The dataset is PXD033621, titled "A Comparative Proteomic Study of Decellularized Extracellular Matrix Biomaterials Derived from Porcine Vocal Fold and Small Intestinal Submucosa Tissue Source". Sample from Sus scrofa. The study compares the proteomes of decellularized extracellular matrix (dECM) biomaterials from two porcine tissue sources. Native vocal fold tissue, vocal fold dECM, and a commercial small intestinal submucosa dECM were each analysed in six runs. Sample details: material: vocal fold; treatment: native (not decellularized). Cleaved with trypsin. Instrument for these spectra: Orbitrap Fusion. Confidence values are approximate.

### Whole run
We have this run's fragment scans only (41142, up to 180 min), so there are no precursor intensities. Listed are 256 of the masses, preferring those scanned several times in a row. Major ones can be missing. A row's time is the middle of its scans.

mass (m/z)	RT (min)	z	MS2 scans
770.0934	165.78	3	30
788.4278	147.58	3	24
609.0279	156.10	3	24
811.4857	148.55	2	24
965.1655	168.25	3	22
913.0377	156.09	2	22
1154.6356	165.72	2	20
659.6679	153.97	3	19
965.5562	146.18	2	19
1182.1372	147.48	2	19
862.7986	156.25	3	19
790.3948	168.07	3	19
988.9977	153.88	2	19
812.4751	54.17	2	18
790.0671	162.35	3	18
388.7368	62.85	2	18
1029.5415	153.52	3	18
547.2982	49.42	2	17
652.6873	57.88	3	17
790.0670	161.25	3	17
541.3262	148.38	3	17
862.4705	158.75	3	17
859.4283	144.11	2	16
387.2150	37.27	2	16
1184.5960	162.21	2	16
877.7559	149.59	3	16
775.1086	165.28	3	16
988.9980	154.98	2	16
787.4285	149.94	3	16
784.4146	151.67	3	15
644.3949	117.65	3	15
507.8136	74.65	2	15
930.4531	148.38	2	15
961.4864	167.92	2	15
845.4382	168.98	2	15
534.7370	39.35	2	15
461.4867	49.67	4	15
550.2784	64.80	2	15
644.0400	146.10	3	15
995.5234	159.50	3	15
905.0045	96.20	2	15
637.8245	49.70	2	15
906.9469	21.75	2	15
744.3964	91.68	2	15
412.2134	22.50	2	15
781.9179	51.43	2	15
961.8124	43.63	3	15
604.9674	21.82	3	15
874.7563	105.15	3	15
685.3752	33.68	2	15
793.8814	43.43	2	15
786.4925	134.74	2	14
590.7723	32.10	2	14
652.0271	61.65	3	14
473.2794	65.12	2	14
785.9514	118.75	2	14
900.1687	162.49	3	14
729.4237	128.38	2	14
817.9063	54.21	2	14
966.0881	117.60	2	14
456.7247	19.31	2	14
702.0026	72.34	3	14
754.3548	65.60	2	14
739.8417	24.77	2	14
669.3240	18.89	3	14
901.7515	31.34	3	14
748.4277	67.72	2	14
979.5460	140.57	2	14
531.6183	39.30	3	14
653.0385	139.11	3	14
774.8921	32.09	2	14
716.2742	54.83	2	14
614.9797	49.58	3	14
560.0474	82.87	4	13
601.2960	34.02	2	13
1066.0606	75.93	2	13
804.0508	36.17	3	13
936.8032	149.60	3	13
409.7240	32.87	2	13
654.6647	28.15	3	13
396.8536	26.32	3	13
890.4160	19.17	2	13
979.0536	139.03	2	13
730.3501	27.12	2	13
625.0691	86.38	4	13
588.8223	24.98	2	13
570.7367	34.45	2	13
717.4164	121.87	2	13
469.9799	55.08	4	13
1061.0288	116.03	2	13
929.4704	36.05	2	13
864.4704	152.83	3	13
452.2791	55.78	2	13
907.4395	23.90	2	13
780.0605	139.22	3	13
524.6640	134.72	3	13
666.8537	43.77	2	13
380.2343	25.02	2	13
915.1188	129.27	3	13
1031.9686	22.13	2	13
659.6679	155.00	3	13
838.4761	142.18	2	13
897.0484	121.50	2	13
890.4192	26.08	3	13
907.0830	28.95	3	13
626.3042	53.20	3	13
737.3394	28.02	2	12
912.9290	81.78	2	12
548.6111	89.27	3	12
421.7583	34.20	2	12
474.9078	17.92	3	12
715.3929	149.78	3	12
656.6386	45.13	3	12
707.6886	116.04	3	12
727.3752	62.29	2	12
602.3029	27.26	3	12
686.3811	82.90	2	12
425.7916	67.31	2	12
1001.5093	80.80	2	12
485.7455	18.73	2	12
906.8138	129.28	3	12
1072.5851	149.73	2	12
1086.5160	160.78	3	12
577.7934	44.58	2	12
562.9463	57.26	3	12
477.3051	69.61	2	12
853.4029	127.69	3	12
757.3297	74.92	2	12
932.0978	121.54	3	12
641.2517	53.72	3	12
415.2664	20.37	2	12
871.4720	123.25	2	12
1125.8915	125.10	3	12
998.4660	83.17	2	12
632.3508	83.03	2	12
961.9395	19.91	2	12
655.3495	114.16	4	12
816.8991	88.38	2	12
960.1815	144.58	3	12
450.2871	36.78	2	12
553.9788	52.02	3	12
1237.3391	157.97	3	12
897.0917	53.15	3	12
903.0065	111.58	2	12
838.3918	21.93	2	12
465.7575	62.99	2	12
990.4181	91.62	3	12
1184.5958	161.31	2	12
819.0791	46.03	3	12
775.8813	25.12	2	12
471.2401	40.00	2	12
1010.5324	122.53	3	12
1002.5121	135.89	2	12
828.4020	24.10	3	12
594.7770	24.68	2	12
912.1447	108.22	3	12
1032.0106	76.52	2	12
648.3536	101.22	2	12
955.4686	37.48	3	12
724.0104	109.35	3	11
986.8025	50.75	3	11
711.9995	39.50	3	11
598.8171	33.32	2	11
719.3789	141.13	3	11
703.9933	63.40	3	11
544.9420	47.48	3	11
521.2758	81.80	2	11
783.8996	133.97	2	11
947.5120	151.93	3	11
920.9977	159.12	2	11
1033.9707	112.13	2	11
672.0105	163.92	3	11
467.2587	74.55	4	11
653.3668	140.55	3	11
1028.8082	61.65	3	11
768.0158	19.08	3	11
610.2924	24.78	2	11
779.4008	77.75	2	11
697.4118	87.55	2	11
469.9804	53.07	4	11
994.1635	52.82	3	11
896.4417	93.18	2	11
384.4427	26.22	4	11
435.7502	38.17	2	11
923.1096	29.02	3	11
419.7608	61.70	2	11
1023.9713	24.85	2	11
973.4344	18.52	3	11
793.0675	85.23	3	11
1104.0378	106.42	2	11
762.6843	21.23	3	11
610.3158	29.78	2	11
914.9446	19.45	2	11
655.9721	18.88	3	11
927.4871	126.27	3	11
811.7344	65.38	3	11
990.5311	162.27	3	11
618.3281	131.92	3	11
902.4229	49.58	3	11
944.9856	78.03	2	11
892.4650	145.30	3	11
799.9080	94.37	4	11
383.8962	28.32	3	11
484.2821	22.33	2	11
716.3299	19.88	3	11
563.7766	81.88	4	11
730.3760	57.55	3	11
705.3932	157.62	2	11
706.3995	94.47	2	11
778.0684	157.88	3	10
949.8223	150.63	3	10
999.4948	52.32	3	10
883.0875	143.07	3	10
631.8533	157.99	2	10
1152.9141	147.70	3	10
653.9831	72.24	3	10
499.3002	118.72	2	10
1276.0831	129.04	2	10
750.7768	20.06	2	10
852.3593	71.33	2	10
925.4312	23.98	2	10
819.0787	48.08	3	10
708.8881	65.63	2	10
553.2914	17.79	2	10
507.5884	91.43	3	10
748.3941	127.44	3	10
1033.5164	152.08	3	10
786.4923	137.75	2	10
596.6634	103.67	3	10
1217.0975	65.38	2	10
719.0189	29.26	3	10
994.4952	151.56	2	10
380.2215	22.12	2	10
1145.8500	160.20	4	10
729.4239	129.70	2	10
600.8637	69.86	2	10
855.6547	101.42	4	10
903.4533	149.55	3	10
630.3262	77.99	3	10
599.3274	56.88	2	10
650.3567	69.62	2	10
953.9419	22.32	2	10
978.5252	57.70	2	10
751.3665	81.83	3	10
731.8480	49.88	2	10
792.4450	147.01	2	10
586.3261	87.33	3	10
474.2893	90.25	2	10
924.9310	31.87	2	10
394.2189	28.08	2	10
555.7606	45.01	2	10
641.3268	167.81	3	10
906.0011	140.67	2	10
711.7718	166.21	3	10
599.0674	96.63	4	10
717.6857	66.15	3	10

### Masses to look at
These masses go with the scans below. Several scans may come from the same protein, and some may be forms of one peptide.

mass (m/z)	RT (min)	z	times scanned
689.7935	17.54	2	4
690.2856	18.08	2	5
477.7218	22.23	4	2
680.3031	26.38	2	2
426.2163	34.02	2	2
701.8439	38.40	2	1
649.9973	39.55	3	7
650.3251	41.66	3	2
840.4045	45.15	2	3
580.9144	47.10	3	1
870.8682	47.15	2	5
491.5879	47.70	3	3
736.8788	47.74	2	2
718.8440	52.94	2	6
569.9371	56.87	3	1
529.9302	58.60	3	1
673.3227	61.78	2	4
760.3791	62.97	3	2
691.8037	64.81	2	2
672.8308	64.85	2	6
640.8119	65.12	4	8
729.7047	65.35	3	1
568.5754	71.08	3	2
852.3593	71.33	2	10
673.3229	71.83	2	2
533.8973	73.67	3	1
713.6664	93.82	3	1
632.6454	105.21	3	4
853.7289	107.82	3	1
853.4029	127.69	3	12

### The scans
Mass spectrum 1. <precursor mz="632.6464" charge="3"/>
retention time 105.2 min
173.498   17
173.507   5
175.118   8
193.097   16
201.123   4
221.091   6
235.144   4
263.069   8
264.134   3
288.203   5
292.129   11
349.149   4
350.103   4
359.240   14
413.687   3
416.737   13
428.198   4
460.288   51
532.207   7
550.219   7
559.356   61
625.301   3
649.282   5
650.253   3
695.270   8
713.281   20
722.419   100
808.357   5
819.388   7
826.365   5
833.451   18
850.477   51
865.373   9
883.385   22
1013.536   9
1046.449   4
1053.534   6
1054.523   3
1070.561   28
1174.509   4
Top hit: M[+15.9949]DSSLYLGYQYVTALR [secure]
From: Serotransferrin (TF, P09571)
Fragment ions: 175.118 is y1, 193.097 is internal GY-CO, 201.123 is internal SL, 221.091 is internal GY, 263.069 is b2, 264.134 is internal YQ-CO, 288.203 is y2, 292.129 is internal YQ, 349.149 is internal GYQ, 350.103 is b3, 359.240 is y3, 416.737 is y7-H2O^2, 460.288 is y4, 532.207 is b5-H2O, 550.219 is b5, 559.356 is y5, 649.282 is b6-CH4SO, 695.270 is b6-H2O, 713.281 is b6, 722.419 is y6, 808.357 is b7-H2O, 819.388 is b8-CH4SO, 826.365 is b7, 833.451 is y7-NH3, 850.477 is y7, 865.373 is b8-H2O, 883.385 is b8, 1013.536 is y8, 1046.449 is b9, 1053.534 is y9-NH3, 1070.561 is y9, 1174.509 is b10

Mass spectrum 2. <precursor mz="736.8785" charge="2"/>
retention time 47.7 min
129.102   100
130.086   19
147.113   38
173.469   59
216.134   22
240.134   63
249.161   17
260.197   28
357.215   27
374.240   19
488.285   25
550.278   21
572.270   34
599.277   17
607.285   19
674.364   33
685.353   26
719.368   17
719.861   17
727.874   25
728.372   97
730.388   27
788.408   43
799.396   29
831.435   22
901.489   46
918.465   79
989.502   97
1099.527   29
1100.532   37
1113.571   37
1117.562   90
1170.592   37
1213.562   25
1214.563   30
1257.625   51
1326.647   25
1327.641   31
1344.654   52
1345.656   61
Top hit: KSSGPDLNWNNLK [secure]
From: Serotransferrin (TF, P09571)
Fragment ions: 129.102 is y1-H2O, 130.086 is y1-NH3, 147.113 is y1, 216.134 is b2, 260.197 is y2, 357.215 is y3-NH3, 374.240 is y3, 488.285 is y4, 572.270 is b6, 607.285 is b11^2, 674.364 is y5, 685.353 is b7, 727.874 is precursor-H2O^2, 728.372 is precursor-NH3^2, 788.408 is y6, 799.396 is b8, 901.489 is y7, 1099.527 is b10, 1100.532 is b10+i, 1113.571 is y9, 1170.592 is y10, 1213.562 is b11, 1214.563 is b11+i, 1257.625 is y11, 1326.647 is b12, 1327.641 is y12-NH3, 1344.654 is y12, 1345.656 is y12+i
Probable second peptide in the scan: GSLVQASTANLDAAR [z=2] - 730.388 is y7, 831.435 is y8, 918.465 is y9, 989.502 is y10, 1117.562 is y11

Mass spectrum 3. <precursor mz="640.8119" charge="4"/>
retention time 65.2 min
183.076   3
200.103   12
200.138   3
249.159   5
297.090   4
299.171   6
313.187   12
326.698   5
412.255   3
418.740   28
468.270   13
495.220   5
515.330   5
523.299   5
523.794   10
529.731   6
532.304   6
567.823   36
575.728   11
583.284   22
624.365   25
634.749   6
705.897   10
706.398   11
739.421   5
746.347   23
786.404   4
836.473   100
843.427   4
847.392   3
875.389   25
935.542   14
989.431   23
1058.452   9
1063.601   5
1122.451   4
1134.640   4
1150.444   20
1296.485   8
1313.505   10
Top hit: RPVDDYENC[+58.0055]YLAQVPSHAVVAR [secure]
From: Serotransferrin (TF, P09571) (or a close relative)
Fragment ions: 200.103 is internal AQ, 299.171 is internal AQV, 313.187 is internal LAQ, 326.698 is y6^2, 412.255 is internal LAQV, 418.740 is y8^2, 468.270 is y9^2, 495.220 is b8^2, 515.330 is y5, 523.299 is y10-H2O^2, 523.794 is y10-NH3^2, 532.304 is y10^2, 567.823 is y11^2, 575.728 is b9^2, 583.284 is b5, 624.365 is y12^2, 705.897 is y13^2, 706.398 is y13^2+i, 739.421 is y7, 746.347 is b6, 786.404 is y14^2, 836.473 is y8, 843.427 is y15^2, 847.392 is a7, 875.389 is b7, 935.542 is y9, 989.431 is b8, 1063.601 is y10, 1122.451 is a9, 1134.640 is y11, 1150.444 is b9, 1296.485 is b10-NH3, 1313.505 is b10

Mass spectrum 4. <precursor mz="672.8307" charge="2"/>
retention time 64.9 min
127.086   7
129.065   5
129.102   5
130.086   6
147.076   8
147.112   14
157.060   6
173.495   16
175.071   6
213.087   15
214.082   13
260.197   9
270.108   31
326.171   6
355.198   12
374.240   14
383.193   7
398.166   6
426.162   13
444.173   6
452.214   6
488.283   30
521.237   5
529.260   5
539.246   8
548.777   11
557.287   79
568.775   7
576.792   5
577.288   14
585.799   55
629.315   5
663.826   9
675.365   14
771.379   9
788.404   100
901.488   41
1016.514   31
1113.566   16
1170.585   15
Against scan 2, this peptide measures about 128.10 Da lighter. Recurring here: scan 2's y1, y2, y3, y4, y6, y7, y9 and y10. Shifted by that mass: scan 2's b6 to 444.173 (b5 here).
Top hit: SSGPDLNWNNLK [secure]
From: Serotransferrin (TF, P09571)
Fragment ions: 129.102 is y1-H2O, 130.086 is y1-NH3, 147.076 is a2, 147.112 is y1, 157.060 is b2-H2O, 175.071 is b2, 213.087 is internal PD, 214.082 is b3-H2O, 260.197 is y2, 270.108 is internal GPD, 326.171 is internal PDL, 374.240 is y3, 383.193 is internal GPDL, 426.162 is b5-H2O, 444.173 is b5, 488.283 is y4, 539.246 is b6-H2O, 548.777 is y9-NH3^2, 557.287 is y9^2, 576.792 is y10-H2O^2, 577.288 is y10-NH3^2, 585.799 is y10^2, 629.315 is y11^2, 663.826 is precursor-H2O^2, 771.379 is y6-NH3, 788.404 is y6, 901.488 is y7, 1016.514 is y8, 1113.566 is y9, 1170.585 is y10

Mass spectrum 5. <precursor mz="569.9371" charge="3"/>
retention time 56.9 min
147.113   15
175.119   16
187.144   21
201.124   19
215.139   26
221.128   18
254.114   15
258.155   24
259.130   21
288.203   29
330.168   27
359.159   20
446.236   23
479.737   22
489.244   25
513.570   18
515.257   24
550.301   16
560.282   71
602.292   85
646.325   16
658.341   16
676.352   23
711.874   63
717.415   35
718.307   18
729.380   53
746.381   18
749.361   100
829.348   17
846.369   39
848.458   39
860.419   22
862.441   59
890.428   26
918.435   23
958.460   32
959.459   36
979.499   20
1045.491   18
Top hit: [+27.9949]-DKSPDFQLFSSSHGK [favoured]; else DKS[+27.9949]PDFQLFSSSHGK [outside chance]
The doubt is over which residue is modified.
From: Serotransferrin (TF, P09571)
Fragment ions for the first candidate: 147.113 is y1, 254.114 is b2-H2O, 359.159 is b3, 515.257 is y5, 560.282 is y10-H2O^2, 602.292 is y6, 718.307 is b6, 749.361 is y7, 829.348 is b7-NH3, 846.369 is b7, 862.441 is y8, 959.459 is b8

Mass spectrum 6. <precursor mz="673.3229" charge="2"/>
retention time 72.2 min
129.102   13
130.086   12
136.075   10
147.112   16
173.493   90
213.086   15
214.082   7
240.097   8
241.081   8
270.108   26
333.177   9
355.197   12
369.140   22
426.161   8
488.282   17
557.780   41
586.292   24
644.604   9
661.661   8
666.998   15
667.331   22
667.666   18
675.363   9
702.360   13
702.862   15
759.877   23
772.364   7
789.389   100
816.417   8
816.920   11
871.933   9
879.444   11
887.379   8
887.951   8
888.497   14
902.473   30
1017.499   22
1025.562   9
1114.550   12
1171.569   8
Against scan 4, this peptide measures about 0.98 Da heavier. Shared peaks include scan 4's y1 and y4. Shifted by that mass, divided by the ion's charge: that scan's y6 to 789.389, y7 to 902.473, y8 to 1017.499, y9 to 1114.550, y9^2 to 557.780.
Top hit: SSGPDLN[+0.9840]WNNLK [favoured]; else SSGPDLNWN[+0.9840]NLK [outside chance]
The doubt is over which residue is modified.
From: Serotransferrin (TF, P09571)
Fragment ions for the first candidate: 129.102 is y1-H2O, 130.086 is y1-NH3, 147.112 is y1, 213.086 is internal PD, 214.082 is b3-H2O, 270.108 is internal GPD, 426.161 is b5-H2O, 488.282 is y4, 557.780 is y9^2, 586.292 is y10^2, 772.364 is y6-NH3, 789.389 is y6, 902.473 is y7, 1017.499 is y8, 1114.550 is y9, 1171.569 is y10

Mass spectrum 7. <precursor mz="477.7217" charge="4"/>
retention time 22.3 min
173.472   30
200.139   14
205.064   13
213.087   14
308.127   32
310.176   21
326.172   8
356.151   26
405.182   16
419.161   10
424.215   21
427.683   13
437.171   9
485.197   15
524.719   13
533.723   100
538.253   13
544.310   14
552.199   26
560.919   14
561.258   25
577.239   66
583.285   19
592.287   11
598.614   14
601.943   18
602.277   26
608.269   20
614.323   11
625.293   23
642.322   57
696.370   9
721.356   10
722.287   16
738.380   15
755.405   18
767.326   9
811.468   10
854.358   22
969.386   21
Top hit: NLREEISPDSSKN[+0.9840]EC[+58.0055]K [secure]
From: Serotransferrin (TF, P09571)
Fragment ions: 200.139 is a2, 213.087 is internal PD, 308.127 is y2, 356.151 is y9^3, 419.161 is y3-H2O, 427.683 is y7^2, 437.171 is y3, 485.197 is y8^2, 524.719 is y9-H2O^2, 533.723 is y9^2, 552.199 is y4, 560.919 is y14^3, 561.258 is y14^3+i, 577.239 is y10^2, 598.614 is y15^3, 614.323 is a5, 625.293 is b5-NH3, 642.322 is b5, 738.380 is b6-NH3, 755.405 is b6, 767.326 is y6, 854.358 is y7, 969.386 is y8

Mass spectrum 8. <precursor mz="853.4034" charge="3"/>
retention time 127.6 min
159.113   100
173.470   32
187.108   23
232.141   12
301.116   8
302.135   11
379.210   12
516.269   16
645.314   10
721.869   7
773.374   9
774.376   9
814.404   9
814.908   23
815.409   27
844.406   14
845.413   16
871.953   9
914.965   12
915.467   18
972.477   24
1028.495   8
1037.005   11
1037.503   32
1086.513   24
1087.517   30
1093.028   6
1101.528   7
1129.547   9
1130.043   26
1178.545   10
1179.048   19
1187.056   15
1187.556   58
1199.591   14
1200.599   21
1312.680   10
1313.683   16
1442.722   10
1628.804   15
Top hit: SVDGQEDSIWELLNQAQEHFGR [secure]
From: Serotransferrin (TF, P09571)
Fragment ions: 159.113 is a2, 187.108 is b2, 232.141 is y2, 301.116 is internal DGQ, 302.135 is b3, 379.210 is y3, 516.269 is y4, 645.314 is y5, 773.374 is y6, 814.404 is y13^2, 844.406 is y7, 972.477 is y8, 1086.513 is y9, 1087.517 is y9+i, 1199.591 is y10, 1312.680 is y11

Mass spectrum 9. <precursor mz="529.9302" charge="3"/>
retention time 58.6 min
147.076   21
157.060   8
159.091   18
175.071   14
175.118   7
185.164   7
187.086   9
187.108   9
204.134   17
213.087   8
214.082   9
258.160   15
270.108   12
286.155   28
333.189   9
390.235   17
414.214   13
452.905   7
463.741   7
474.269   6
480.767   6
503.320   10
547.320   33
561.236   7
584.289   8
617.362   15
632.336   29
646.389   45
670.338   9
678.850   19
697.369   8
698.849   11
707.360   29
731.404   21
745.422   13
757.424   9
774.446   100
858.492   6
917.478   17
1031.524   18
Against scan 4, this peptide measures about 243.12 Da heavier. The peaks in common include that scan's b2. Shifted by that mass: scan 4's y1 to 390.235 (y3 here), y2 to 503.320 (y4 here), y3 to 617.362 (y5 here), y4 to 731.404 (y6 here), y6 to 1031.524 (y8 here).
Top hit: SSGPDLNWNNLK[+58.0055]GK [favoured]
From: Serotransferrin (TF, P09571), if the peptide is right
Fragment ions: 147.076 is a2, 157.060 is b2-H2O, 159.091 is immonium W, 175.071 is b2, 187.108 is y2-NH3, 204.134 is y2, 214.082 is b3-H2O, 270.108 is internal GPD, 390.235 is y3, 414.214 is internal LNW, 452.905 is y11^3, 503.320 is y4, 617.362 is y5, 670.338 is y11-NH3^2, 678.850 is y11^2, 698.849 is y12-NH3^2, 707.360 is y12^2, 731.404 is y6, 917.478 is y7, 1031.524 is y8

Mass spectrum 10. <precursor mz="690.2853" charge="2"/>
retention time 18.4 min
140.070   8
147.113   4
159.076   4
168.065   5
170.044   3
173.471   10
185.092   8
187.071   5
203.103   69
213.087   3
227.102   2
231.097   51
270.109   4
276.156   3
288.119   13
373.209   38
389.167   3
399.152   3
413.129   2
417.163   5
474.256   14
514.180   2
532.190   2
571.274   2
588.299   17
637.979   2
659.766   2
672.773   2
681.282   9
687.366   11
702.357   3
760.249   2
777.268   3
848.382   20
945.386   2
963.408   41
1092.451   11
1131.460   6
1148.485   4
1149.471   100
Top hit: TEGEN[+0.9840]C[+58.0055]VNTPEK [secure]
From: Serotransferrin (TF, P09571)
Fragment ions: 147.113 is y1, 159.076 is internal EG-CO, 187.071 is internal EG, 203.103 is a2, 213.087 is b2-H2O, 227.102 is internal PE, 231.097 is b2, 270.109 is b3-H2O, 276.156 is y2, 288.119 is b3, 373.209 is y3, 389.167 is a4, 399.152 is b4-H2O, 417.163 is b4, 474.256 is y4, 514.180 is b5-H2O, 532.190 is b5, 571.274 is y5-NH3, 588.299 is y5, 681.282 is precursor-H2O^2, 687.366 is y6, 848.382 is y7, 963.408 is y8, 1092.451 is y9, 1131.460 is y10-H2O, 1149.471 is y10

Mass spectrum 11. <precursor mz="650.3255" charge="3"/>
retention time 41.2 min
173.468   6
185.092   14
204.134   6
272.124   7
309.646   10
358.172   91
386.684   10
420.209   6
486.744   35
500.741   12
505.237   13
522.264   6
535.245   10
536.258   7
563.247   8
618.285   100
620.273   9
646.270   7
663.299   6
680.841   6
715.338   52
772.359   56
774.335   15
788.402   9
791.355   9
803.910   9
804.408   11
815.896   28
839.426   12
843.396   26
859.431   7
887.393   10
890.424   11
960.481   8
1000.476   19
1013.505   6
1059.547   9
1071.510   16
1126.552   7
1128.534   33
Top hit: GDVAFVKDQVVQQN[+0.9840]TDGK [secure]
From: Serotransferrin (TF, P09571)
Fragment ions: 204.134 is y2, 272.124 is b3, 420.209 is y4, 486.744 is y9-NH3^2, 535.245 is y5, 646.270 is y6-NH3, 663.299 is y6, 680.841 is y12^2, 774.335 is y7-NH3, 791.355 is y7, 803.910 is y14^2, 804.408 is y14^2+i, 815.896 is b15^2, 839.426 is y15^2, 890.424 is y8, 960.481 is b9, 1059.547 is b10

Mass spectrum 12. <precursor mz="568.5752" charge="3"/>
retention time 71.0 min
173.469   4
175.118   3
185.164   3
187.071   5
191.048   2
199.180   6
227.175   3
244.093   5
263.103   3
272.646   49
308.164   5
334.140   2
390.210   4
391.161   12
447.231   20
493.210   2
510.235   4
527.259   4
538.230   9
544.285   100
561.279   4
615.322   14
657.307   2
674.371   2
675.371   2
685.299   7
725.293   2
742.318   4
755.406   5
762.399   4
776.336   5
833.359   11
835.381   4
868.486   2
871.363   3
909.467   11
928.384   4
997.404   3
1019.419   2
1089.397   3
Top hit: FDQFFGEGC[+58.0055]APGSQR [secure]
From: Serotransferrin (TF, P09571)
Fragment ions: 175.118 is y1, 187.071 is internal GE, 244.093 is internal DQ, 263.103 is b2, 272.646 is y5^2, 308.164 is y6^2, 334.140 is internal FGE, 390.210 is y3, 391.161 is b3, 447.231 is y4, 510.235 is a4, 527.259 is y5-NH3, 538.230 is b4, 544.285 is y5, 615.322 is y6, 657.307 is a5, 685.299 is b5, 725.293 is b6-NH3, 742.318 is b6, 776.336 is y7, 833.359 is y8, 871.363 is b7, 928.384 is b8, 1019.419 is y10, 1089.397 is b9

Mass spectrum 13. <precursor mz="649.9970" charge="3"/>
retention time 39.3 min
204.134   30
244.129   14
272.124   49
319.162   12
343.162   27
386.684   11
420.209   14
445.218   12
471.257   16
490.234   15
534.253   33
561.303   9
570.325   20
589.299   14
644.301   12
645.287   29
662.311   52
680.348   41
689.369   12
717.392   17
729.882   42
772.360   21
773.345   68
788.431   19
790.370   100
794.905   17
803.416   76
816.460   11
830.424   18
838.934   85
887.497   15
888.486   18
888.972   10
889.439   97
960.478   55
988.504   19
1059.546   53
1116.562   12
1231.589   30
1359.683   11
Compared with scan 11, this peptide measures about 0.99 Da lighter. Shared peaks include that scan's b3, b9, b10, y2 and y4. Shifted by that mass, divided by the ion's charge: scan 11's y5 to 534.253, y6 to 662.311, y7 to 790.370, y8 to 889.439, y12^2 to 680.348.
Top hit: GDVAFVKDQVVQQNTDGK [secure]
From: Serotransferrin (TF, P09571)
Fragment ions: 204.134 is y2, 244.129 is a3, 272.124 is b3, 319.162 is y3, 343.162 is b4, 386.684 is y7-H2O^2, 420.209 is y4, 445.218 is y8^2, 471.257 is internal VKDQ, 490.234 is b5, 534.253 is y5, 561.303 is a6, 589.299 is b6, 644.301 is y6-H2O, 645.287 is y6-NH3, 662.311 is y6, 680.348 is y12^2, 717.392 is b7, 729.882 is y13^2, 772.360 is y7-H2O, 773.345 is y7-NH3, 790.370 is y7, 794.905 is y14-NH3^2, 803.416 is y14^2, 830.424 is y15-NH3^2, 838.934 is y15^2, 889.439 is y8, 960.478 is b9, 988.504 is y9, 1059.546 is b10, 1116.562 is y10, 1231.589 is y11, 1359.683 is y12

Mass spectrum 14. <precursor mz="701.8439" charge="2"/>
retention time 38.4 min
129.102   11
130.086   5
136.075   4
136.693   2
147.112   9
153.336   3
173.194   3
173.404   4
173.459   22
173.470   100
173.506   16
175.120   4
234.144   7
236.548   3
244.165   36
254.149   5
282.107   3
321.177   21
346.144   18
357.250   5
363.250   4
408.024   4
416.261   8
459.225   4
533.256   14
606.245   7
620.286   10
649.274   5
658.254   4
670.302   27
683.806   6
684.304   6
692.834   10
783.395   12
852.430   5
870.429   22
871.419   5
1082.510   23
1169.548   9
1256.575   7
Top hit: [+27.9949]-NLREEISPDSSK [outside chance]
From: Serotransferrin (TF, P09571), if the peptide is right
Fragment ions: 129.102 is y1-H2O, 130.086 is y1-NH3, 147.112 is y1, 234.144 is y2, 321.177 is y3, 533.256 is y5, 620.286 is y6, 692.834 is precursor-H2O^2, 783.395 is b6, 852.430 is b7-H2O, 870.429 is b7, 1082.510 is b9, 1169.548 is b10, 1256.575 is b11

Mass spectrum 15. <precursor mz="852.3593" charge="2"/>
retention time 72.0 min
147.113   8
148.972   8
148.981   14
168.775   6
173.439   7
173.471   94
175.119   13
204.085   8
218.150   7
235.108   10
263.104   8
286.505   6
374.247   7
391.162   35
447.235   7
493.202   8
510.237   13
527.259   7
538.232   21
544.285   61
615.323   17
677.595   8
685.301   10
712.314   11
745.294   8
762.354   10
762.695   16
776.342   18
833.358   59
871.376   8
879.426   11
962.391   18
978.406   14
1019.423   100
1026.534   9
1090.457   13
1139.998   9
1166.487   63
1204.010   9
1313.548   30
Same neutral mass as scan 12, at another charge. Shared peaks include scan 12's b7, y1, y4, y5, y6, y7, y8 and y10.
Top hit: FDQFFGEGC[+58.0055]APGSQR [secure]
From: Serotransferrin (TF, P09571)
Fragment ions: 175.119 is y1, 235.108 is a2, 263.104 is b2, 391.162 is b3, 447.235 is y4, 510.237 is a4, 527.259 is y5-NH3, 538.232 is b4, 544.285 is y5, 615.323 is y6, 685.301 is b5, 712.314 is y13-H2O^2, 776.342 is y7, 833.358 is y8, 871.376 is b7, 962.391 is y9, 1019.423 is y10, 1166.487 is y11, 1313.548 is y12

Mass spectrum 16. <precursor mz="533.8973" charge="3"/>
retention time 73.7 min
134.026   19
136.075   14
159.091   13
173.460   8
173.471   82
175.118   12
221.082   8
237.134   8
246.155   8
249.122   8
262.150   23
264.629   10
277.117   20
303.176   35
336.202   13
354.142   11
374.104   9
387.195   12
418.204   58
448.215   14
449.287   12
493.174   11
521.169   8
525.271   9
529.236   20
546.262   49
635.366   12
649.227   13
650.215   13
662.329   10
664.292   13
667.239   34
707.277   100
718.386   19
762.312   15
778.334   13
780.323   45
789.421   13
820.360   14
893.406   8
Top hit: QM[+15.9949]DFELLC[+58.0055]QN[+0.9840]GAR [secure]
From: Serotransferrin (TF, P09571)
Fragment ions: 175.118 is y1, 246.155 is y2, 249.122 is internal FE-CO, 277.117 is internal FE, 303.176 is y3, 354.142 is y6^2, 374.104 is b3-NH3, 418.204 is y4, 521.169 is b4-NH3, 529.236 is y5-NH3, 546.262 is y5, 649.227 is b5-H2O, 650.215 is b5-NH3, 667.239 is b5, 707.277 is y6, 762.312 is b6-H2O, 780.323 is b6, 820.360 is y7, 893.406 is b7

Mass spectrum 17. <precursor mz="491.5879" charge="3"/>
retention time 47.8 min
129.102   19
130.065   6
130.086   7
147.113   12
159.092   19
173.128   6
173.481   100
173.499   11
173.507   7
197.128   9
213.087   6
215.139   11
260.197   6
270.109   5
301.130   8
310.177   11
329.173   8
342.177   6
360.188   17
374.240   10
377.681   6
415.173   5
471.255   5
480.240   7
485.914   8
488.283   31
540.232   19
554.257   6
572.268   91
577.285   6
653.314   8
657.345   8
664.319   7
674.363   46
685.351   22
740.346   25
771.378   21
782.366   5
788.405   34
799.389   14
Same neutral mass as scan 2, in a different charge state and at about the same time. Shared peaks include that scan's b7, b8, y1, y2, y3, y4, y5 and y6.
Top hit: KSSGPDLNWNNLK [secure]
From: Serotransferrin (TF, P09571)
Fragment ions: 129.102 is y1-H2O, 130.086 is y1-NH3, 147.113 is y1, 159.092 is immonium W, 213.087 is internal PD, 260.197 is y2, 270.109 is internal GPD, 301.130 is internal NW, 329.173 is y5-NH3^2, 342.177 is b4-H2O, 360.188 is b4, 374.240 is y3, 415.173 is internal NWN, 471.255 is y4-NH3, 485.914 is precursor-NH3^3, 488.283 is y4, 554.257 is b6-H2O, 572.268 is b6, 577.285 is y10-NH3^2, 664.319 is y12-NH3^2, 674.363 is y5, 685.351 is b7, 771.378 is y6-NH3, 782.366 is b8-NH3, 788.405 is y6, 799.389 is b8

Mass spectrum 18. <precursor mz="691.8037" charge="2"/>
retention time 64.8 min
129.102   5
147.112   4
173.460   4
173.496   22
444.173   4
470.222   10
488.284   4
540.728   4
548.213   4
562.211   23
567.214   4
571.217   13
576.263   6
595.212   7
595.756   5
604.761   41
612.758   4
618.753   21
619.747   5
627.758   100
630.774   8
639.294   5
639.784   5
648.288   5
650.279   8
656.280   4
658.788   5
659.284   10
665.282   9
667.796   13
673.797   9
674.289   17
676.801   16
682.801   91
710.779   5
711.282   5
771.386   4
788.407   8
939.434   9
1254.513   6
Top hit: not identified

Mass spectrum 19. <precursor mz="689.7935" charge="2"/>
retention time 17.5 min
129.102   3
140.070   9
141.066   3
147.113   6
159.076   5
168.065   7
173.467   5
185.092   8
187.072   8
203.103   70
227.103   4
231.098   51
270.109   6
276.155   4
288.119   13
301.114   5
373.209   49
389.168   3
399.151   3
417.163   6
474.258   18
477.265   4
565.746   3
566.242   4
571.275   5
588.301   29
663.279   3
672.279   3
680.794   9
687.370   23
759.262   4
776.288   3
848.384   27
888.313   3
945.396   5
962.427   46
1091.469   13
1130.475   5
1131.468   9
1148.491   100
Against scan 10, the neutral mass is about 0.98 Da lighter. Recurring here: scan 10's b4, y1, y2, y3, y4, y5, y6 and y7. Moved by the same mass: scan 10's y8 to 962.427, y9 to 1091.469, y10 to 1148.491.
Top hit: TEGENC[+58.0055]VNTPEK [secure]
From: Serotransferrin (TF, P09571)
Fragment ions: 129.102 is y1-H2O, 147.113 is y1, 159.076 is internal EG-CO, 187.072 is internal EG, 203.103 is a2, 227.103 is internal PE, 231.098 is b2, 270.109 is b3-H2O, 276.155 is y2, 288.119 is b3, 301.114 is internal GEN, 373.209 is y3, 389.168 is a4, 399.151 is b4-H2O, 417.163 is b4, 474.258 is y4, 565.746 is y10-H2O^2, 566.242 is y10-H2O^2+i, 571.275 is y5-NH3, 588.301 is y5, 680.794 is precursor-H2O^2, 687.370 is y6, 848.384 is y7, 888.313 is b8-NH3, 945.396 is y8-NH3, 962.427 is y8, 1091.469 is y9, 1130.475 is y10-H2O, 1131.468 is y10-NH3, 1148.491 is y10

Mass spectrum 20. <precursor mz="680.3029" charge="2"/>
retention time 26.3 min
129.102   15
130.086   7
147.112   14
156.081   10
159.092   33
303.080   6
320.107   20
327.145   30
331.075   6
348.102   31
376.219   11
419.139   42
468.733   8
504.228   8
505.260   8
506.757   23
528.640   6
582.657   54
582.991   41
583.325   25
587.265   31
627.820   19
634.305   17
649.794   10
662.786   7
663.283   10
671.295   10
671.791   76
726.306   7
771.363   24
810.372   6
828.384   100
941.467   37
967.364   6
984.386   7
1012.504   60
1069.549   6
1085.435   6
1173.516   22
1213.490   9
Top hit: WC[+58.0055]AIGHEETQK [secure]
From: Serotransferrin (TF, P09571)
Fragment ions: 129.102 is y1-H2O, 130.086 is y1-NH3, 147.112 is y1, 159.092 is immonium W, 320.107 is a2, 348.102 is b2, 376.219 is y3, 419.139 is b3, 505.260 is y4, 506.757 is y9^2, 587.265 is y10^2, 634.305 is y5, 671.295 is precursor-H2O^2, 671.791 is precursor-NH3^2, 726.306 is b6, 771.363 is y6, 810.372 is y7-H2O, 828.384 is y7, 941.467 is y8, 984.386 is b8, 1012.504 is y9, 1085.435 is b9, 1173.516 is y10, 1213.490 is b10

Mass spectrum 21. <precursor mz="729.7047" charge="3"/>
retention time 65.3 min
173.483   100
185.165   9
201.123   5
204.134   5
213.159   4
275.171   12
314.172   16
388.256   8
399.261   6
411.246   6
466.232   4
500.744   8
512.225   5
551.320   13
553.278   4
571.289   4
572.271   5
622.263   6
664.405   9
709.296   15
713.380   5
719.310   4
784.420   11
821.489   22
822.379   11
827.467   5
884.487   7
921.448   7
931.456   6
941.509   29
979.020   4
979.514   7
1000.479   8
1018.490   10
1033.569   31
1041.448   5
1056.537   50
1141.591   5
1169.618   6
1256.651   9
Top hit: IVKGEADAM[+15.9949]SLDGGYIYIAGK [secure]
From: Serotransferrin (TF, P09571)
Fragment ions: 185.165 is a2, 201.123 is internal SL, 204.134 is y2, 213.159 is b2, 275.171 is y3, 388.256 is y4, 466.232 is b9^2, 500.744 is b10-H2O^2, 551.320 is y5, 664.405 is y6, 713.380 is b7, 784.420 is b8, 822.379 is y16-NH3^2, 827.467 is y7, 884.487 is y8, 931.456 is b9, 941.509 is y9, 1000.479 is b10-H2O, 1018.490 is b10, 1056.537 is y10, 1169.618 is y11, 1256.651 is y12

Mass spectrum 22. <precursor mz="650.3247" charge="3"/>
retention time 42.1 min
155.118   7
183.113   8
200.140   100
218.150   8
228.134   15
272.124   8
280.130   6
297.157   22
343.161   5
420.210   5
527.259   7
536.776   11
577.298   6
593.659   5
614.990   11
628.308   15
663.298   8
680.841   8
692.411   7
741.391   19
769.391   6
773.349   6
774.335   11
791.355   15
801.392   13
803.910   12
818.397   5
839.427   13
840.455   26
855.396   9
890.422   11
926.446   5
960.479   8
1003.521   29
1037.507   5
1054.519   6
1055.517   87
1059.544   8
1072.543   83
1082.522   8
The same precursor as scan 11. Shared peaks include that scan's b10, y4, y6, y7, y8, y12^2, y14^2 and y15^2.
Top hit: GDVAFVKDQVVQQN[+0.9840]TDGK [favoured]; else GDVAFVKDQVVQQ[+0.9840]NTDGK [outside chance]
The doubt is over which residue is modified.
From: Serotransferrin (TF, P09571)
Fragment ions for the first candidate: 272.124 is b3, 343.161 is b4, 420.210 is y4, 663.298 is y6, 680.841 is y12^2, 773.349 is y7-H2O, 774.335 is y7-NH3, 791.355 is y7, 803.910 is y14^2, 839.427 is y15^2, 890.422 is y8, 960.479 is b9, 1059.544 is b10

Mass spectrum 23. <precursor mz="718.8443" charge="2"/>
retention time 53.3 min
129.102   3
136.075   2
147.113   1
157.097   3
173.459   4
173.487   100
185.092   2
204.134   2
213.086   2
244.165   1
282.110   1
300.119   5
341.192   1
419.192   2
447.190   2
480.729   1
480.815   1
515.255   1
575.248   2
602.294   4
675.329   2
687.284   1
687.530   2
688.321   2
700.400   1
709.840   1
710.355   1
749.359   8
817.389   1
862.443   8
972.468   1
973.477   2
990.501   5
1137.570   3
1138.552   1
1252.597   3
Top hit: SPDFQLFSSSHGK [secure]
From: Serotransferrin (TF, P09571)
Fragment ions: 129.102 is y1-H2O, 147.113 is y1, 157.097 is a2, 185.092 is b2, 204.134 is y2, 282.110 is b3-H2O, 300.119 is b3, 341.192 is y3, 419.192 is a4, 447.190 is b4, 515.255 is y5, 575.248 is b5, 602.294 is y6, 675.329 is y12^2, 709.840 is precursor-H2O^2, 749.359 is y7, 817.389 is b7-H2O, 862.443 is y8, 973.477 is y9-NH3, 990.501 is y9, 1137.570 is y10, 1252.597 is y11

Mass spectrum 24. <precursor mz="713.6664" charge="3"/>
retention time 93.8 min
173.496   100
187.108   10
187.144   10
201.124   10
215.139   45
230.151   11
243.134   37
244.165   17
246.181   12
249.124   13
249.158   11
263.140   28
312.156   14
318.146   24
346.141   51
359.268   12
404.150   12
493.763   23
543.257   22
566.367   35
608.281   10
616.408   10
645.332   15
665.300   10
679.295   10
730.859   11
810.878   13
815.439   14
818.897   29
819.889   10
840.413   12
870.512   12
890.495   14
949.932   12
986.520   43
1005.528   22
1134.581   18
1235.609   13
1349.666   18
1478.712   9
Top hit: IEC[+58.0055]VSAENTEDC[+58.0055]IAK[+58.0055]IVK [favoured]
From: Serotransferrin (TF, P09571), if the peptide is right
Fragment ions: 215.139 is a2, 243.134 is b2, 246.181 is y2, 359.268 is y3, 404.150 is b3, 616.408 is y5, 730.859 is y12-H2O^2, 818.897 is y14^2, 890.495 is y7, 1005.528 is y8, 1134.581 is y9, 1235.609 is y10, 1349.666 is y11, 1478.712 is y12

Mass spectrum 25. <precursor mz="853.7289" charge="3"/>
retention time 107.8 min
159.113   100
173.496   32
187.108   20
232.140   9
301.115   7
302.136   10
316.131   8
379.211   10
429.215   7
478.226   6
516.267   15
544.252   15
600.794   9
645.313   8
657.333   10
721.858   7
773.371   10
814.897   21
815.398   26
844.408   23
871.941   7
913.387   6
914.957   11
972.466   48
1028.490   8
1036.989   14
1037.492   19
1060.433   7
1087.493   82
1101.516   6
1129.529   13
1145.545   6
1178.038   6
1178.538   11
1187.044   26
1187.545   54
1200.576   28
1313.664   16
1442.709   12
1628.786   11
Against scan 8, this peptide measures about 0.98 Da heavier. Recurring here: scan 8's b3, y2, y3, y4, y5, y6, y7 and y8. Shifted by that mass, divided by the ion's charge: that scan's y9 to 1087.493, y10 to 1200.576, y11 to 1313.664, y13^2 to 814.897.
Top hit: SVDGQEDSIWELLN[+0.9840]QAQEHFGR [probable]; else SVDGQEDSIWELLNQ[+0.9840]AQEHFGR [outside chance]
The doubt is over which residue is modified.
From: Serotransferrin (TF, P09571)
Fragment ions for the first candidate: 159.113 is a2, 187.108 is b2, 232.140 is y2, 301.115 is internal DGQ, 302.136 is b3, 316.131 is internal WE, 379.211 is y3, 429.215 is internal IWE, 478.226 is y8-NH3^2, 516.267 is y4, 544.252 is y9^2, 600.794 is y10^2, 645.313 is y5, 657.333 is y11^2, 721.858 is y12^2, 773.371 is y6, 814.897 is y13^2, 815.398 is y13^2+i, 844.408 is y7, 913.387 is b9-H2O, 914.957 is y15^2, 972.466 is y8, 1036.989 is y17^2, 1037.492 is y17^2+i, 1087.493 is y9, 1129.529 is y19^2, 1178.038 is y20-H2O^2, 1178.538 is y20-NH3^2, 1187.044 is y20^2, 1187.545 is y20^2+i, 1200.576 is y10, 1313.664 is y11, 1442.709 is y12, 1628.786 is y13

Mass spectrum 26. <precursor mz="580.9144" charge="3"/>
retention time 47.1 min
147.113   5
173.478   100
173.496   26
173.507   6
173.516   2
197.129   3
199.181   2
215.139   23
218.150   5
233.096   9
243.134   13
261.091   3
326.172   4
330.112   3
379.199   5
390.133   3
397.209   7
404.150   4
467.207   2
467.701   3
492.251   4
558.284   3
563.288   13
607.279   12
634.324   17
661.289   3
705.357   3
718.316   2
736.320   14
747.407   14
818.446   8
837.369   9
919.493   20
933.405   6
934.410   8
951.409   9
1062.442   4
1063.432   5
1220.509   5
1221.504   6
Top hit: IEC[+58.0055]VSAENTEDC[+58.0055]IAK [secure]
From: Serotransferrin (TF, P09571)
Fragment ions: 147.113 is y1, 215.139 is a2, 218.150 is y2, 243.134 is b2, 390.133 is internal EC[+58.0055]V, 404.150 is b3, 467.207 is y8-H2O^2, 467.701 is y8-NH3^2, 492.251 is y4, 607.279 is y5, 661.289 is b6, 718.316 is y6-H2O, 736.320 is y6, 837.369 is y7, 933.405 is y8-H2O, 951.409 is y8, 1062.442 is y9-H2O, 1063.432 is y9-NH3, 1220.509 is y11-H2O, 1221.504 is y11-NH3
Probable second peptide in the scan: EITALAPSTMK [z=2] - 379.199 is y3, 563.288 is y5, 634.324 is y6, 747.407 is y7, 818.446 is y8, 919.493 is y9

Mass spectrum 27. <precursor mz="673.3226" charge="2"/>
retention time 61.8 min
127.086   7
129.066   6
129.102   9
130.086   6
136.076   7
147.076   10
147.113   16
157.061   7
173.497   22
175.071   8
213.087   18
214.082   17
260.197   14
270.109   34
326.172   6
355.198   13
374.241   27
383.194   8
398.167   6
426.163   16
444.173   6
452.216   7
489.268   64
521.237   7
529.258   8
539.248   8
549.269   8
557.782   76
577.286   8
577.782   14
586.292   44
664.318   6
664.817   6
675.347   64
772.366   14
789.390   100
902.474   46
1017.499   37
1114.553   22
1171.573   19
Relative to scan 4, the neutral mass is about 0.98 Da heavier. Recurring here: scan 4's b2, b5, y1, y2 and y3. Moved by the same mass: that scan's y4 to 489.268, y6 to 789.390, y7 to 902.474, y8 to 1017.499, y9 to 1114.553.
Top hit: SSGPDLNWN[+0.9840]NLK [probable]; else SSGPDLNWNN[+0.9840]LK [outside chance]
The doubt is over which residue is modified.
From: Serotransferrin (TF, P09571)
Fragment ions for the first candidate: 129.102 is y1-H2O, 130.086 is y1-NH3, 147.076 is a2, 147.113 is y1, 157.061 is b2-H2O, 175.071 is b2, 213.087 is internal PD, 214.082 is b3-H2O, 260.197 is y2, 270.109 is internal GPD, 326.172 is internal PDL, 374.241 is y3, 383.194 is internal GPDL, 426.163 is b5-H2O, 444.173 is b5, 489.268 is y4, 539.248 is b6-H2O, 549.269 is y9-NH3^2, 557.782 is y9^2, 577.286 is y10-H2O^2, 577.782 is y10-NH3^2, 586.292 is y10^2, 664.318 is precursor-H2O^2, 664.817 is precursor-NH3^2, 675.347 is y5, 772.366 is y6-NH3, 789.390 is y6, 902.474 is y7, 1017.499 is y8, 1114.553 is y9, 1171.573 is y10

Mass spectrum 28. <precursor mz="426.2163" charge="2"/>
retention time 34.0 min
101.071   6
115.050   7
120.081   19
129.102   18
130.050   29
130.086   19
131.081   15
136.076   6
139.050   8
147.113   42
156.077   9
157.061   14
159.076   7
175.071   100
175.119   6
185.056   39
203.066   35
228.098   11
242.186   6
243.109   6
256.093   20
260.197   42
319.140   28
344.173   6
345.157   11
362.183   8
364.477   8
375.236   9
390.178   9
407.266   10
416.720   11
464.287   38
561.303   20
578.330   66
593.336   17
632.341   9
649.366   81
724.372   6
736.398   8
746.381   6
Top hit: DSANGFLK [secure]
From: Serotransferrin (TF, P09571)
Fragment ions: 120.081 is immonium F, 129.102 is y1-H2O, 130.086 is y1-NH3, 131.081 is internal SA-CO, 147.113 is y1, 159.076 is internal SA, 175.071 is a2, 185.056 is b2-H2O, 203.066 is b2, 242.186 is y2-H2O, 243.109 is internal ANG, 256.093 is b3-H2O, 260.197 is y2, 319.140 is internal NGF, 390.178 is internal ANGF, 407.266 is y3, 464.287 is y4, 561.303 is y5-NH3, 578.330 is y5, 632.341 is y6-NH3, 649.366 is y6, 736.398 is y7

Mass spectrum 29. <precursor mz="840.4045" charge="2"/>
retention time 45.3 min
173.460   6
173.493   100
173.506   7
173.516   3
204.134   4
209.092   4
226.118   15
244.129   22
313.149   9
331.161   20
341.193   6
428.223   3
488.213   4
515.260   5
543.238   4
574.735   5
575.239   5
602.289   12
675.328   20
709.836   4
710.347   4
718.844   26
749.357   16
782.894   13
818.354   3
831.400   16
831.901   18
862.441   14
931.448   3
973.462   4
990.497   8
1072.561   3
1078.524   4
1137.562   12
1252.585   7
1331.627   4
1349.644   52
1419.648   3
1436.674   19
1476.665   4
Against scan 23, the neutral mass is about 243.12 Da heavier. Recurring here: scan 23's y3, y5, y6, y7, y8, y9, y10 and y12^2. Shifted by that mass: that scan's b3 to 543.238 (b5 here), b5 to 818.354 (b7 here).
Top hit: DKSPDFQLFSSSHGK [secure]
From: Serotransferrin (TF, P09571)
Fragment ions: 204.134 is y2, 226.118 is b2-H2O, 244.129 is b2, 313.149 is b3-H2O, 331.161 is b3, 341.193 is y3, 428.223 is y4, 488.213 is internal PDFQ, 515.260 is y5, 543.238 is b5, 602.289 is y6, 675.328 is y12^2, 709.836 is y13-H2O^2, 718.844 is y13^2, 749.357 is y7, 782.894 is y14^2, 818.354 is b7, 831.400 is precursor-H2O^2, 831.901 is precursor-NH3^2, 862.441 is y8, 931.448 is b8, 973.462 is y9-NH3, 990.497 is y9, 1078.524 is b9, 1137.562 is y10, 1252.585 is b11, 1331.627 is y12-H2O, 1349.644 is y12, 1419.648 is y13-NH3, 1436.674 is y13, 1476.665 is b13

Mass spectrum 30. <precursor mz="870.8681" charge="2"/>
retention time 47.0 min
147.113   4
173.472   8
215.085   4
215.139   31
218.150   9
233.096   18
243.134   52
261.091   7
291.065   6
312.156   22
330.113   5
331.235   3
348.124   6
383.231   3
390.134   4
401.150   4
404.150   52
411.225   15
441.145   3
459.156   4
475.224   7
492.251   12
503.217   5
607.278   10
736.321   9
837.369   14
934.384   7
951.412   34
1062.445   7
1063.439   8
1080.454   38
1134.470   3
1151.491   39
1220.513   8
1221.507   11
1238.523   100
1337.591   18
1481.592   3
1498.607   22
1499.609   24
The same neutral mass as scan 26, in a different charge state and at about the same time. Shared peaks include scan 26's b3, y1, y2, y4, y5, y6, y7 and y8.
Top hit: IEC[+58.0055]VSAENTEDC[+58.0055]IAK [secure]
From: Serotransferrin (TF, P09571)
Fragment ions: 147.113 is y1, 215.139 is a2, 218.150 is y2, 233.096 is internal C[+58.0055]V-CO, 243.134 is b2, 261.091 is internal C[+58.0055]V, 291.065 is internal EC[+58.0055], 330.113 is internal C[+58.0055]VS-H2O, 331.235 is y3, 348.124 is internal C[+58.0055]VS, 390.134 is internal EC[+58.0055]V, 404.150 is b3, 475.224 is y4-NH3, 492.251 is y4, 503.217 is b4, 607.278 is y5, 736.321 is y6, 837.369 is y7, 934.384 is y8-NH3, 951.412 is y8, 1062.445 is y9-H2O, 1063.439 is y9-H2O+i, 1080.454 is y9, 1134.470 is b10, 1151.491 is y10, 1220.513 is y11-H2O, 1221.507 is y11-NH3, 1238.523 is y11, 1337.591 is y12, 1481.592 is y13-NH3, 1498.607 is y13, 1499.609 is y13+i

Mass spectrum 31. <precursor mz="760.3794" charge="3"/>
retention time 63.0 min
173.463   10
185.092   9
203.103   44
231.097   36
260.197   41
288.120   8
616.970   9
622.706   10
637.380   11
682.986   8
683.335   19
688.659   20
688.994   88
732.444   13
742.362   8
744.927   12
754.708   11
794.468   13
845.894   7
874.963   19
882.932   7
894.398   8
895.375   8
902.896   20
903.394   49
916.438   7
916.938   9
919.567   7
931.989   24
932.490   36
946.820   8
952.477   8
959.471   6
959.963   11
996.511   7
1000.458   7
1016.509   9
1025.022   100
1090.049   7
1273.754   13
Relative to scan 19, the neutral mass is about 900.54 Da heavier. Recurring here: that scan's b2 and b3. Moved by the same mass: scan 19's y3 to 1273.754 (y12 here).
Top hit: TEGENC[+58.0055]VNTPEKGYLAVAVVK [probable]
From: Serotransferrin (TF, P09571)
Fragment ions: 203.103 is a2, 231.097 is b2, 288.120 is b3, 637.380 is y12^2, 744.927 is y14^2, 754.708 is precursor-NH3^3, 794.468 is y15^2, 874.963 is y16^2, 919.567 is y9, 931.989 is y17^2, 932.490 is y17^2+i, 996.511 is y18^2, 1016.509 is y19-NH3^2, 1025.022 is y19^2, 1273.754 is y12

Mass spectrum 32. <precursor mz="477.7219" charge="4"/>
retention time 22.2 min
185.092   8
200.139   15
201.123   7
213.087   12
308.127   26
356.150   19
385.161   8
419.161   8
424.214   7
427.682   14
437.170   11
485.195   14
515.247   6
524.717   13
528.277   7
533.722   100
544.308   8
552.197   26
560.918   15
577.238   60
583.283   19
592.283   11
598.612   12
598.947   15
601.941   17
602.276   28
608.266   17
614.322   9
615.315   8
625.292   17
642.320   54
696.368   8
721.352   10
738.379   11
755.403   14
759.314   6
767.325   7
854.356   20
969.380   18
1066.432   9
Same precursor as scan 7 and at about the same time. Shared peaks include that scan's y7^2, y8, y8^2, y9^2, y9^3, y10^2, y14^3 and y15^3.
Top hit: NLREEISPDSSKN[+0.9840]EC[+58.0055]K [secure]
From: Serotransferrin (TF, P09571)
Fragment ions: 185.092 is internal SP, 200.139 is a2, 201.123 is internal IS, 213.087 is internal PD, 308.127 is y2, 356.150 is y9^3, 385.161 is y10^3, 419.161 is y3-H2O, 427.682 is y7^2, 437.170 is y3, 485.195 is y8^2, 515.247 is internal PDSSK, 524.717 is y9-H2O^2, 528.277 is internal LREE, 533.722 is y9^2, 552.197 is y4, 560.918 is y14^3, 577.238 is y10^2, 598.612 is y15^3, 598.947 is y15^3+i, 614.322 is a5, 625.292 is b5-NH3, 642.320 is b5, 738.379 is b6-NH3, 755.403 is b6, 767.325 is y6, 854.356 is y7, 969.380 is y8, 1066.432 is y9

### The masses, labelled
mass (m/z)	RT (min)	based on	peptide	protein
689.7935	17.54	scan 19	TEGENC[+58.0055]VNTPEK	TF
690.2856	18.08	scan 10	TEGEN[+0.9840]C[+58.0055]VNTPEK	TF
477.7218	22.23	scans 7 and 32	NLREEISPDSSKN[+0.9840]EC[+58.0055]K	TF
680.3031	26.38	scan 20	WC[+58.0055]AIGHEETQK	TF
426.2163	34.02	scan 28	DSANGFLK	TF
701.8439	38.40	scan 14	[+27.9949]-NLREEISPDSSK (only a guess)	TF, if the peptide is right
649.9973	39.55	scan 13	GDVAFVKDQVVQQNTDGK	TF
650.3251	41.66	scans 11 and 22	GDVAFVKDQVVQQN[+0.9840]TDGK	TF
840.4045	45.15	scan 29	DKSPDFQLFSSSHGK	TF
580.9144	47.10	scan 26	IEC[+58.0055]VSAENTEDC[+58.0055]IAK	TF
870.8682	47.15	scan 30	IEC[+58.0055]VSAENTEDC[+58.0055]IAK	TF
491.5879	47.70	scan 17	KSSGPDLNWNNLK	TF
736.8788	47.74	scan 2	KSSGPDLNWNNLK	TF
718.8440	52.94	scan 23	SPDFQLFSSSHGK	TF
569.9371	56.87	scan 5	[+27.9949]-DKSPDFQLFSSSHGK (site uncertain)	TF
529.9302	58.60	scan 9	SSGPDLNWNNLK[+58.0055]GK (uncertain)	TF, if the peptide is right
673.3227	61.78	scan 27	SSGPDLNWN[+0.9840]NLK (site uncertain)	TF
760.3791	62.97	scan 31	TEGENC[+58.0055]VNTPEKGYLAVAVVK	TF
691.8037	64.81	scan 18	not assigned	-
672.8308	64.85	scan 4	SSGPDLNWNNLK	TF
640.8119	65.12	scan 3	RPVDDYENC[+58.0055]YLAQVPSHAVVAR	TF (or a close relative)
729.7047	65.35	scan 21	IVKGEADAM[+15.9949]SLDGGYIYIAGK	TF
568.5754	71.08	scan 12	FDQFFGEGC[+58.0055]APGSQR	TF
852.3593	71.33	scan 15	FDQFFGEGC[+58.0055]APGSQR	TF
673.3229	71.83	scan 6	SSGPDLN[+0.9840]WNNLK (site uncertain)	TF
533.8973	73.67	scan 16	QM[+15.9949]DFELLC[+58.0055]QN[+0.9840]GAR	TF
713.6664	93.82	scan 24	IEC[+58.0055]VSAENTEDC[+58.0055]IAK[+58.0055]IVK (uncertain)	TF, if the peptide is right
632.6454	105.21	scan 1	M[+15.9949]DSSLYLGYQYVTALR	TF
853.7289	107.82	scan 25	SVDGQEDSIWELLN[+0.9840]QAQEHFGR (site uncertain)	TF
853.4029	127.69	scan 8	SVDGQEDSIWELLNQAQEHFGR	TF

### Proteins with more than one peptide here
- Scans 1, 2, 3, 4, 5, 6, 7, 8, 10, 11, 12, 13, 15, 16, 17, 19, 20, 21, 22, 23, 25, 26, 27, 28, 29, 30, 31 and 32: 17 peptides of Serotransferrin (TF, P09571). These scans cover residues 237-295, 301-308, 313-344, 348-358, 370-405, 418-451, 482-496, 537-554 and 565-577 of its 696 residues. 1 of the peptides could also come from a close relative. Scans 9, 14 and 24 may belong here too.